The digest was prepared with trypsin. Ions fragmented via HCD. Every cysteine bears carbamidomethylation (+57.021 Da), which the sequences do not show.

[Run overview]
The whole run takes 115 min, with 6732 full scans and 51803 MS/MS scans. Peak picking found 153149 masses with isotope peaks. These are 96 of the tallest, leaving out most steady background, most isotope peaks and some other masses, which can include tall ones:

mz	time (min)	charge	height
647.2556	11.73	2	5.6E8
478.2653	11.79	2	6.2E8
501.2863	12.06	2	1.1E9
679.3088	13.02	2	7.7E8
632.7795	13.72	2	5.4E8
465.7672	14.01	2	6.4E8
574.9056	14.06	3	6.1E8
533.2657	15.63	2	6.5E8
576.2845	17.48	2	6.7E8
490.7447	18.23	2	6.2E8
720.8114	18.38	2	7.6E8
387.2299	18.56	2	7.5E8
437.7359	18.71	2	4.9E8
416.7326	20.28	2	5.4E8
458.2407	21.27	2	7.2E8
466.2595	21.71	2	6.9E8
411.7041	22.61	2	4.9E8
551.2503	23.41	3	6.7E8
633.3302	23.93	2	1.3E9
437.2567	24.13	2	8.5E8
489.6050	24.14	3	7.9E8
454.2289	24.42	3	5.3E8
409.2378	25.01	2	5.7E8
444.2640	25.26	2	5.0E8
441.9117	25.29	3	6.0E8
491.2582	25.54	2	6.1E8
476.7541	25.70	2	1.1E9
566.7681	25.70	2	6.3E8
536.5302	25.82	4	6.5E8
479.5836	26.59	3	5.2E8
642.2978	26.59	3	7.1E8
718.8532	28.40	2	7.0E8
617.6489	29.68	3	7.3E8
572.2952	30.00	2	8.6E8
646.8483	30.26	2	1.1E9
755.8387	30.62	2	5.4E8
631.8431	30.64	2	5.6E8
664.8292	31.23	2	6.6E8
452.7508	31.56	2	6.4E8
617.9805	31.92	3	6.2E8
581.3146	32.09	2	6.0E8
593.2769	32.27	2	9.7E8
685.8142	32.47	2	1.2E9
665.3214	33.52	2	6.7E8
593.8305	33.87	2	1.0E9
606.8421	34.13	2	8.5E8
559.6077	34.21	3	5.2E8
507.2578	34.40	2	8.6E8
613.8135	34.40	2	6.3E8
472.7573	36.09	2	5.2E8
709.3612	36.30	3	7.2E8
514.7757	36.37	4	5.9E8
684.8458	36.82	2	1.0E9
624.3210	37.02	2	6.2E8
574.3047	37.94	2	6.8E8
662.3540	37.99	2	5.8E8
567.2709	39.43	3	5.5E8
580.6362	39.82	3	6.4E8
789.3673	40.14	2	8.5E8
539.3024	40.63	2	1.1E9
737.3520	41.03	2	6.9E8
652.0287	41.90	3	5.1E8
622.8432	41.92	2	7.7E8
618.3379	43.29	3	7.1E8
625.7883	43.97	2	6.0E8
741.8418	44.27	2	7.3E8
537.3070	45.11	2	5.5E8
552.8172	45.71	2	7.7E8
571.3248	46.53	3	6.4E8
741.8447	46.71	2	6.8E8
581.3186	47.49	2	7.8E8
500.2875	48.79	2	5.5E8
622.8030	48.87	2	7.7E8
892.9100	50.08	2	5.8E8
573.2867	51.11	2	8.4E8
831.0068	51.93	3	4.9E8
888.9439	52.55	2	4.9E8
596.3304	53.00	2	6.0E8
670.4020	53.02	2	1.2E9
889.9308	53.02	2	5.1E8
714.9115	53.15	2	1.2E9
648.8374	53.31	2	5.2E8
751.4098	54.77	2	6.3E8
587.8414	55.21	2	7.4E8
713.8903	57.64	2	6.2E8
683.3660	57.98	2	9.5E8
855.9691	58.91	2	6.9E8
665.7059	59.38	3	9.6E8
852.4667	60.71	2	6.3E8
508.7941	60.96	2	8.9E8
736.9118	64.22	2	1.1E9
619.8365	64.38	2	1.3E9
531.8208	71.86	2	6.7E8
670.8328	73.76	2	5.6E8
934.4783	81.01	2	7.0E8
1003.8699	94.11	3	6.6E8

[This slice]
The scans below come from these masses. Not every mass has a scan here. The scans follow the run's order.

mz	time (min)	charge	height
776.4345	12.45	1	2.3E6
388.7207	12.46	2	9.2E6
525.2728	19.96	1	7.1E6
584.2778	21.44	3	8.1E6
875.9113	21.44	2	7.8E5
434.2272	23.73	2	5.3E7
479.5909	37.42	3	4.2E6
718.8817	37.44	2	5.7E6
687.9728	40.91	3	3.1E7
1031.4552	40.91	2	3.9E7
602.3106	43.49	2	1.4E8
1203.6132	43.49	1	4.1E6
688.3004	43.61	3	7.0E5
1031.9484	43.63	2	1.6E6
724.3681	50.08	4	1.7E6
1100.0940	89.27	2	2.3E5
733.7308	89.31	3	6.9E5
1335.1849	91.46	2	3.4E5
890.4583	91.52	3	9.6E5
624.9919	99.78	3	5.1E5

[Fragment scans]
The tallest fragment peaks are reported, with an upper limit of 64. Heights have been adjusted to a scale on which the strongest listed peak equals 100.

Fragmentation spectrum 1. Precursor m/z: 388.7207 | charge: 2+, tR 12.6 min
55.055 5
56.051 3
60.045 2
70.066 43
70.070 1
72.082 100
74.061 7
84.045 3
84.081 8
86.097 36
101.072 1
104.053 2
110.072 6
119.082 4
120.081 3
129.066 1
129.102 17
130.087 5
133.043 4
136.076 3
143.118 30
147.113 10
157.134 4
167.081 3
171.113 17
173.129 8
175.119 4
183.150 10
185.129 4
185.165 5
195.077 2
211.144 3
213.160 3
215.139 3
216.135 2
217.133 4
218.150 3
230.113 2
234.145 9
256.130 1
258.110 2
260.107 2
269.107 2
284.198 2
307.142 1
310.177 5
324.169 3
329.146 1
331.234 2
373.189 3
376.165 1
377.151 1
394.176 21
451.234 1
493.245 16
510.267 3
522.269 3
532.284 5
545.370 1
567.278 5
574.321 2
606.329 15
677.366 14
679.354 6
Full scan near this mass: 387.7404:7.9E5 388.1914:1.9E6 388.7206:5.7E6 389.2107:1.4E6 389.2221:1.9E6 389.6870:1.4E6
Labelled peaks:
mz,ion
147.113,y(1)
234.145,y(2)
394.176,y(3)
493.245,y(4)
606.329,y(5)
677.366,y(6)
171.113,b(2)
284.198,b(3)
129.102,y(1)-H2O
130.087,y(1)-NH3
216.135,y(2)-H2O
376.165,y(3)-H2O
377.151,y(3)-NH3
143.118,a(2)
157.134,AI-CO internal
185.129,AI internal
185.165,IV-CO internal
213.160,IV internal
260.107,VC internal
373.189,IVC internal
60.045,immonium S
72.082,immonium V
84.081,immonium K-NH3
86.097,immonium L/I
133.043,immonium C(cam)
Interpretation: VAIVCSK 99%

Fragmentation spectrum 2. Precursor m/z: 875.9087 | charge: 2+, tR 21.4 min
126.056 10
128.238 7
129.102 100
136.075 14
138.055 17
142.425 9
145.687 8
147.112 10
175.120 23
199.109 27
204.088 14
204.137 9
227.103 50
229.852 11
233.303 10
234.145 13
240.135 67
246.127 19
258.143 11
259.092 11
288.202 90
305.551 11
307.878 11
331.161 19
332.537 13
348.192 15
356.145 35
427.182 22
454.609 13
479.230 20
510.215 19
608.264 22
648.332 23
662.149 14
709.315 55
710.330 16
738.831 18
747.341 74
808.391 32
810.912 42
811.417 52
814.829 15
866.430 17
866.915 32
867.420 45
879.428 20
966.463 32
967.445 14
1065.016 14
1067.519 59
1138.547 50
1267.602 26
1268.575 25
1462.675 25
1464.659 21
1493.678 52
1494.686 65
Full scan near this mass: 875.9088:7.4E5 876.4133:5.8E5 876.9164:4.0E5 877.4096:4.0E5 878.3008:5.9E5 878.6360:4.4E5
Labelled peaks:
mz,ion
147.112,y(1)
234.145,y(2)
348.192,y(3)
479.230,y(4)
608.264,y(5)
709.315,y(6)
808.391,y(7)
879.428,y(8)
966.463,y(9)
1067.519,y(10)
1138.547,y(11)
1267.602,y(12)
1493.678,y(14)
747.341,y(14)++
258.143,b(2)
129.102,y(1)-H2O
331.161,y(3)-NH3
738.831,y(14)-NH3++
240.135,b(2)-H2O
866.915,precursor-H2O++
199.109,PE-CO internal
227.103,PE internal
259.092,EE internal
356.145,PEE internal
427.182,PEEA internal
867.420,precursor-H2O++ 13C
1494.686,y(14) 13C
Interpretation: EKPEEATSAVTEMNSK 99%

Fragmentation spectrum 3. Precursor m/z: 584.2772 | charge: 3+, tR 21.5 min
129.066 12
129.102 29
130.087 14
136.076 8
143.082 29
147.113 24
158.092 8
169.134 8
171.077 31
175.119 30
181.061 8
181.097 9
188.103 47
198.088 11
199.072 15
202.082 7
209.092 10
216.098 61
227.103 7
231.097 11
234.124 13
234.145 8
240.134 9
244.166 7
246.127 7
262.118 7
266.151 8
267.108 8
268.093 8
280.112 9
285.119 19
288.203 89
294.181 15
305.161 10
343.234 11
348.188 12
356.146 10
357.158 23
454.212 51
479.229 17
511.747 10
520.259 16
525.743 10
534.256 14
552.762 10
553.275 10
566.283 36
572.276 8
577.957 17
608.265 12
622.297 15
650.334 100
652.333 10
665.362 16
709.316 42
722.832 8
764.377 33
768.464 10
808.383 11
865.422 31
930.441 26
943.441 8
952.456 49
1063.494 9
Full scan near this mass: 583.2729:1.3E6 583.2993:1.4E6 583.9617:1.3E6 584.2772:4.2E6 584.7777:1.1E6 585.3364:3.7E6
Same neutral mass as scan 2, at another charge and at about the same time. The peaks in common include scan 2's y(1), y(2), y(3), y(4), y(5), y(6) and y(7).
Labelled peaks:
mz,ion
147.113,y(1)
234.145,y(2)
348.188,y(3)
479.229,y(4)
608.265,y(5)
709.316,y(6)
808.383,y(7)
534.256,y(10)++
943.441,b(9)
572.276,b(11)++
129.102,y(1)-H2O
130.087,y(1)-NH3
525.743,y(10)-NH3++
240.134,b(2)-H2O
Interpretation: EKPEEATSAVTEMNSK 99%

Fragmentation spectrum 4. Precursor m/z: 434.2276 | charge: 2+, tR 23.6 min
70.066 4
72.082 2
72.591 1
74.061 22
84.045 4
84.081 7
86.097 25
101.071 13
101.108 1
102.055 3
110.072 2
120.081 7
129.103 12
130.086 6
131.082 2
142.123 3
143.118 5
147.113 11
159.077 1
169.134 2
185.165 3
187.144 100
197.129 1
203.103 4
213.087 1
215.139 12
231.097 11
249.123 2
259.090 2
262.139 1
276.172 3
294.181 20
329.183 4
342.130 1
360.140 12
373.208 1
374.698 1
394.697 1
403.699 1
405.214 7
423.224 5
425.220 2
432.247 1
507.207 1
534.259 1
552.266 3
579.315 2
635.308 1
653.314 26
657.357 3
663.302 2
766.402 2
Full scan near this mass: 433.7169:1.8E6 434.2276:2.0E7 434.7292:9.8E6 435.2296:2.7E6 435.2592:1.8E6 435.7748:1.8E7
Labelled peaks:
mz,ion
147.113,y(1)
294.181,y(2)
423.224,y(3)
552.266,y(4)
653.314,y(5)
766.402,y(6)
215.139,b(2)
129.103,y(1)-H2O
130.086,y(1)-NH3
276.172,y(2)-H2O
405.214,y(3)-H2O
534.259,y(4)-H2O
635.308,y(5)-H2O
374.698,y(6)-H2O++
197.129,b(2)-H2O
74.061,a(1)
187.144,a(2)
425.220,precursor-H2O++
203.103,TE-CO internal
213.087,TE-H2O internal
231.097,TE internal
259.090,EE internal
342.130,TEE-H2O internal
360.140,TEE internal
507.207,TEEF internal
84.045,immonium E-H2O
84.081,immonium K-NH3
86.097,immonium L/I
101.108,immonium K
102.055,immonium E
120.081,immonium F
Interpretation: TLTEEFK 99%

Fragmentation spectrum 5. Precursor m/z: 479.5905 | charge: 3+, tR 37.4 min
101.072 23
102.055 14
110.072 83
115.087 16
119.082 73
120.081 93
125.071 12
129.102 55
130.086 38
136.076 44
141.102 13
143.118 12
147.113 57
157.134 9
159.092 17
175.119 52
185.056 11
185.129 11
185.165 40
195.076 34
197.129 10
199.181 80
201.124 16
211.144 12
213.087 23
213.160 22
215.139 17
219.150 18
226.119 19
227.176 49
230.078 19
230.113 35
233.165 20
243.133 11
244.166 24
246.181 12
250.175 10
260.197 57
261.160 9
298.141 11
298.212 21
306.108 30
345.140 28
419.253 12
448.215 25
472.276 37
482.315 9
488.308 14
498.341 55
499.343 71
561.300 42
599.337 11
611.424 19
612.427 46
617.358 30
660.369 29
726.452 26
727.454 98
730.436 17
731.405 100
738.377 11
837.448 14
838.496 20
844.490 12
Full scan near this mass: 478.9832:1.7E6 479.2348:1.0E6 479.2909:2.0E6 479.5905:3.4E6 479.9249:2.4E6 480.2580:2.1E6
Labelled peaks:
mz,ion
147.113,y(1)
260.197,y(2)
472.276,y(4)
738.377,y(6)
837.448,y(7)
129.102,y(1)-H2O
130.086,y(1)-NH3
195.076,b(2)-NH3
101.072,immonium Q
102.055,immonium E
110.072,immonium H
120.081,immonium F
Interpretation: NPQFLVEHPDLK 90%

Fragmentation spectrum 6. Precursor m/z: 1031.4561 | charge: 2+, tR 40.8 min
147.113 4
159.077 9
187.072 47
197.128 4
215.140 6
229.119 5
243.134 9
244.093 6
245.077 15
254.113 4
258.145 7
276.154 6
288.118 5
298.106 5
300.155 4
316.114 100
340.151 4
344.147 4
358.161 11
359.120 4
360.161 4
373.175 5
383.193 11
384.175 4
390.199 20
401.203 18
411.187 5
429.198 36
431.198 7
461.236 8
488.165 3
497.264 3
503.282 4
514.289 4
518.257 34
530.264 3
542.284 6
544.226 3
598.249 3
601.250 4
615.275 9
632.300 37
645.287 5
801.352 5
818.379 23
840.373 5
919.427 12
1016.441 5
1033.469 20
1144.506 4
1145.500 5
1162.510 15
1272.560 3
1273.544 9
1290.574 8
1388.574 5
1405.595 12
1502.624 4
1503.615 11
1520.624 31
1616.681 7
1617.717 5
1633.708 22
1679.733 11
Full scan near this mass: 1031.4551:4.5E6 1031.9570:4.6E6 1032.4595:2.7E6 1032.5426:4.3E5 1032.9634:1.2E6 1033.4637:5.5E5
Labelled peaks:
mz,ion
147.113,y(1)
276.154,y(2)
390.199,y(3)
461.236,y(4)
518.257,y(5)
632.300,y(6)
818.379,y(7)
919.427,y(8)
1033.469,y(9)
1162.510,y(10)
1290.574,y(11)
1405.595,y(12)
1520.624,y(13)
1633.708,y(14)
187.072,b(2)
316.114,b(3)
429.198,b(4)
542.284,b(5)
258.145,y(2)-H2O
373.175,y(3)-NH3
615.275,y(6)-NH3
801.352,y(7)-NH3
1016.441,y(9)-NH3
1144.506,y(10)-H2O
1272.560,y(11)-H2O
1273.544,y(11)-NH3
1388.574,y(12)-NH3
1502.624,y(13)-H2O
1616.681,y(14)-NH3
298.106,b(3)-H2O
411.187,b(4)-H2O
159.077,a(2)
288.118,a(3)
401.203,a(4)
514.289,a(5)
215.140,EI-CO internal
229.119,LD internal
243.134,EI internal
244.093,DQ internal
245.077,DE internal
340.151,DEI-H2O internal
344.147,LDD internal
358.161,DEI internal
359.120,DDQ internal
488.165,DDQE internal
Interpretation: ADEILDDQENTWNGANEK 99%

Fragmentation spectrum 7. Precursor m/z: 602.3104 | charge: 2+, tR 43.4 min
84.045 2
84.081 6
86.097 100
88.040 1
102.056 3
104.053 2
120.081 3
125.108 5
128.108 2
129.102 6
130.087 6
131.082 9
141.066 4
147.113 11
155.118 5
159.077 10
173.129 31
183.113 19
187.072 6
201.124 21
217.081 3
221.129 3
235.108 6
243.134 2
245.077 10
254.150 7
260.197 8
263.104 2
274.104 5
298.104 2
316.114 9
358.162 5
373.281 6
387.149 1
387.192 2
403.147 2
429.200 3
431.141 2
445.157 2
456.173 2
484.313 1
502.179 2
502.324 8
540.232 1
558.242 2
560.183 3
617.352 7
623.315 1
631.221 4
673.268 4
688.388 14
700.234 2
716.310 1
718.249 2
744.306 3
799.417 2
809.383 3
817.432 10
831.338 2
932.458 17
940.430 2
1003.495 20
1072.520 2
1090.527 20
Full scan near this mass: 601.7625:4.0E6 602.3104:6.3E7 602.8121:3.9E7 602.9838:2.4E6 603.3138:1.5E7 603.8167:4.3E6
Labelled peaks:
mz,ion
147.113,y(1)
260.197,y(2)
373.281,y(3)
502.324,y(4)
617.352,y(5)
688.388,y(6)
817.432,y(7)
932.458,y(8)
1003.495,y(9)
1090.527,y(10)
201.124,b(2)
387.192,b(4)
831.338,b(8)
129.102,y(1)-H2O
130.087,y(1)-NH3
484.313,y(4)-H2O
799.417,y(7)-H2O
1072.520,y(10)-H2O
183.113,b(2)-H2O
254.150,b(3)-H2O
173.129,a(2)
131.082,SA-CO internal
141.066,SA-H2O internal
159.077,SA internal
187.072,AD internal
217.081,DE-CO internal
243.134,EL internal
245.077,DE internal
274.104,SAD internal
298.104,ADE-H2O internal
316.114,ADE internal
358.162,DEL internal
387.149,ADEA internal
403.147,SADE internal
429.200,ADEL internal
431.141,DEAD internal
445.157,EADE internal
84.045,immonium E-H2O
84.081,immonium K-NH3
86.097,immonium L/I
88.040,immonium D
102.056,immonium E
Interpretation: LSADEADELLK 99%

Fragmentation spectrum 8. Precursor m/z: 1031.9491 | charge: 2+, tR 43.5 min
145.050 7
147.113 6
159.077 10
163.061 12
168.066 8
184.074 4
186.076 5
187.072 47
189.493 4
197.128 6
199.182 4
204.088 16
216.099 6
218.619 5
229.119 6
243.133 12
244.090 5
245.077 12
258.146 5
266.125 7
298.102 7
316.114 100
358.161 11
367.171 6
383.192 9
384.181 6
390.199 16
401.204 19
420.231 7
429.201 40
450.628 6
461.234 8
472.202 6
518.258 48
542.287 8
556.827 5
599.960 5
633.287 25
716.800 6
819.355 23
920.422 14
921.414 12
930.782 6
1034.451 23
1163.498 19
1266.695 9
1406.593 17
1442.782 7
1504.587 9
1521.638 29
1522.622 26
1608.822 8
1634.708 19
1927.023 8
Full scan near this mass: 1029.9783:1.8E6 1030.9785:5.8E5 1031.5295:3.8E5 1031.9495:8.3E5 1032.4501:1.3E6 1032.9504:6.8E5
Against scan 6, this peptide measures about 0.99 Da heavier. Recurring here: that scan's b(2), b(3), b(4), b(5), y(1), y(3), y(4) and y(5). Shifted by that mass: that scan's y(6) to 633.287, y(7) to 819.355, y(8) to 920.422, y(9) to 1034.451, y(10) to 1163.498.
Labelled peaks:
mz,ion
147.113,y(1)
390.199,y(3)
461.234,y(4)
518.258,y(5)
633.287,y(6)
819.355,y(7)
920.422,y(8)
1034.451,y(9)
1163.498,y(10)
1406.593,y(12)
1521.638,y(13)
1634.708,y(14)
187.072,b(2)
316.114,b(3)
429.201,b(4)
542.287,b(5)
258.146,y(2)-H2O
1504.587,y(13)-NH3
298.102,b(3)-H2O
159.077,a(2)
401.204,a(4)
216.099,NT internal
229.119,LD internal
243.133,EI internal
245.077,DE internal
358.161,DEI internal
472.202,LDDQ internal
Interpretation: ADEILDDQENTWN[Deamidated]GANEK 99%

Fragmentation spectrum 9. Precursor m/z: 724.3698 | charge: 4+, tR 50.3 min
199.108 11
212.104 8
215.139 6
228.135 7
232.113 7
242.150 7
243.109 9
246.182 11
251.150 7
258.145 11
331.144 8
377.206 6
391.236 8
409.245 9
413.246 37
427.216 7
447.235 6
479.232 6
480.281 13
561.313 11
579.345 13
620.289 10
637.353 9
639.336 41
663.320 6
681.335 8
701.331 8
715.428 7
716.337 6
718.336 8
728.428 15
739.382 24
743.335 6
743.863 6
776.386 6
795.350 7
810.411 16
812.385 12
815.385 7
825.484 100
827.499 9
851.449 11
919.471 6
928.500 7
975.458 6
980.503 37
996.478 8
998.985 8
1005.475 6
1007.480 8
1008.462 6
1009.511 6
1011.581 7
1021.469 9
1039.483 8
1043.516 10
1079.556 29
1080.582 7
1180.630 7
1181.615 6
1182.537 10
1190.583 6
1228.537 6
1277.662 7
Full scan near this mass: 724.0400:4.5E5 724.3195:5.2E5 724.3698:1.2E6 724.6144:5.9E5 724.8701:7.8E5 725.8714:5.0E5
Labelled peaks:
mz,ion
246.182,y(2)
409.245,y(3)
480.281,y(4)
579.345,y(5)
739.382,y(6)
810.411,y(7)
996.478,y(9)
1182.537,y(11)
243.109,b(2)
479.232,b(4)
681.335,b(6)
812.385,b(7)
1039.483,b(9)
743.863,b(13)++
1007.480,b(18)++
391.236,y(3)-H2O
919.471,y(17)-H2O++
663.320,b(6)-H2O
795.350,b(7)-NH3
1021.469,b(9)-H2O
998.985,b(18)-NH3++
331.144,ACV internal
561.313,PNVHI internal
Interpretation: NQVHTTMLNPNVHIIGEDAACVAYVK 90%
Looks chimeric with: GNPTVEVDLFTEK, 2+, precursor 724.87. Ions: y(5) 637.353, y(7) 851.449, y(9) 1079.556, y(11) 1277.662

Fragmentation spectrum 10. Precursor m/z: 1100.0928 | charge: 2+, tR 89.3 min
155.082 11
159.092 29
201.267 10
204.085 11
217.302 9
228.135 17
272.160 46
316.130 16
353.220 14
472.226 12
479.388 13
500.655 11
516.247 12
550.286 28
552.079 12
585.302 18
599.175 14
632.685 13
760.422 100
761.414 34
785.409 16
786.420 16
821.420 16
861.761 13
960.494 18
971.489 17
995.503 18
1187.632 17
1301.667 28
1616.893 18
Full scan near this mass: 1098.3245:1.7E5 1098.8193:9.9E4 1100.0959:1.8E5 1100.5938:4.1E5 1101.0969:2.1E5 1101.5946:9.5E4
Labelled peaks:
mz,ion
550.286,y(5)
760.422,y(7)
960.494,y(9)
1187.632,y(11)
1301.667,y(12)
585.302,b(5)
785.409,b(7)
995.503,b(9)-NH3
228.135,LN internal
316.130,WE internal
516.247,WESL internal
159.092,immonium W
Interpretation: IGVWESLLNNLAEPLSNTTK 90%

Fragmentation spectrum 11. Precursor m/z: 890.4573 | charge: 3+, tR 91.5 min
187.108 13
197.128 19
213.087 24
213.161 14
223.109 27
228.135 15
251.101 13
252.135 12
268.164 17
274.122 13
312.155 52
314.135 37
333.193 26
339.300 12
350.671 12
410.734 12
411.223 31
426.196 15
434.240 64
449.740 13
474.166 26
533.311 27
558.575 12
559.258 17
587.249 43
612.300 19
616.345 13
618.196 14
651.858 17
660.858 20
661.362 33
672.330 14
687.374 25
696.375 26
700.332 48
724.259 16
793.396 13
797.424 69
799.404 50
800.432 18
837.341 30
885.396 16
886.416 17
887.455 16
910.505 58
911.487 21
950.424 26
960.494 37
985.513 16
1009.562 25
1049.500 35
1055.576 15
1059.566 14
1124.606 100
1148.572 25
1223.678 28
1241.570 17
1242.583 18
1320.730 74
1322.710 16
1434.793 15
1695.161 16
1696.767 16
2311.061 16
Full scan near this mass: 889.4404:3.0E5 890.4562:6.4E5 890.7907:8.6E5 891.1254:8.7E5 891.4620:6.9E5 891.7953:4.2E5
Labelled peaks:
mz,ion
333.193,y(2)
434.240,y(3)
533.311,y(4)
696.375,y(5)
797.424,y(6)
910.505,y(7)
1009.562,y(8)
1124.606,y(9)
1223.678,y(10)
1320.730,y(11)
660.858,y(11)++
251.101,b(2)
724.259,b(6)
837.341,b(7)
950.424,b(8)
1049.500,b(9)
1148.572,b(10)
651.858,y(11)-H2O++
223.109,a(2)
187.108,VS internal
197.128,PV internal
213.087,PD internal
213.161,LV internal
274.122,CI internal
312.155,PVD internal
314.135,PDT internal
411.223,PVDV internal
474.166,PDTC internal
587.249,PDTCI internal
700.332,PDTCIL internal
Interpretation: YSPDTCILVVSNPVDVLTYVTWK 99%

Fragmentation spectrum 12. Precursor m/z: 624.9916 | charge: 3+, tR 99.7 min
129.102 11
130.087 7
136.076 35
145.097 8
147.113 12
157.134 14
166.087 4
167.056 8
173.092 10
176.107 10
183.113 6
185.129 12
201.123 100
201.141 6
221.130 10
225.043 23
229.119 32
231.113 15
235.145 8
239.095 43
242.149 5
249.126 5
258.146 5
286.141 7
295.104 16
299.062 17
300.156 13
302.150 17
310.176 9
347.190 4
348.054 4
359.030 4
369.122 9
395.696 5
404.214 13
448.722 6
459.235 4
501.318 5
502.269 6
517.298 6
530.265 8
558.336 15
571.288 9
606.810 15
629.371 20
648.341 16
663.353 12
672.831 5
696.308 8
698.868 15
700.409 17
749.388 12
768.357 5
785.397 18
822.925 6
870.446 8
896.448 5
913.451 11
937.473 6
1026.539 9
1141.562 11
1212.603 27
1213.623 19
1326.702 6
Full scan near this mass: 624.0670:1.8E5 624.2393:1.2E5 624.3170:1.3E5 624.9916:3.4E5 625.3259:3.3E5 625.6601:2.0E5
Labelled peaks:
mz,ion
147.113,y(1)
347.190,y(3)
404.214,y(4)
517.298,y(5)
648.341,y(6)
785.397,y(7)
913.451,y(8)
1026.539,y(9)
1141.562,y(10)
571.288,y(10)++
1212.603,y(11)
606.810,y(11)++
663.353,y(12)++
698.868,y(13)++
749.388,y(14)++
822.925,y(15)++
229.119,b(2)
129.102,y(1)-H2O
130.087,y(1)-NH3
258.146,y(2)-H2O
448.722,y(8)-NH3++
530.265,b(5)-H2O
201.123,a(2)
145.097,TA-CO internal
157.134,AI-CO internal
173.092,TA internal
185.129,AI internal
221.130,FT-CO internal
231.113,FT-H2O internal
242.149,LQ internal
249.126,FT internal
300.156,IAD internal
Interpretation: DLFTAIADLQHMLGAEK 99%

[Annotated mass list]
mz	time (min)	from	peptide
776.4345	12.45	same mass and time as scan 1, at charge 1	VAIVCSK
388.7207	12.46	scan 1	VAIVCSK
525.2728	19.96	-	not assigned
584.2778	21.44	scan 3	EKPEEATSAVTEMNSK
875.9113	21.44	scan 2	EKPEEATSAVTEMNSK
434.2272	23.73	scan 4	TLTEEFK
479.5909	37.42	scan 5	NPQFLVEHPDLK
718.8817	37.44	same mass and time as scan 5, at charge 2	NPQFLVEHPDLK
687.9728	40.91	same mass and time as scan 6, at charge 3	ADEILDDQENTWNGANEK
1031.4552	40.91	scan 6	ADEILDDQENTWNGANEK
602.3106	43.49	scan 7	LSADEADELLK
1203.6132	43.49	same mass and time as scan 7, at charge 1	LSADEADELLK
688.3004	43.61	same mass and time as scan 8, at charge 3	ADEILDDQENTWN[Deamidated]GANEK
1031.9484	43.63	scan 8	ADEILDDQENTWN[Deamidated]GANEK
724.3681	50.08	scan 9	NQVHTTMLNPNVHIIGEDAACVAYVK
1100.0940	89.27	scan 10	IGVWESLLNNLAEPLSNTTK
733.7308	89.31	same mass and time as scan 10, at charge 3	IGVWESLLNNLAEPLSNTTK
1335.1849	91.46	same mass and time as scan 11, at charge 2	YSPDTCILVVSNPVDVLTYVTWK
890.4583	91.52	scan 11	YSPDTCILVVSNPVDVLTYVTWK
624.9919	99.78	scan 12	DLFTAIADLQHMLGAEK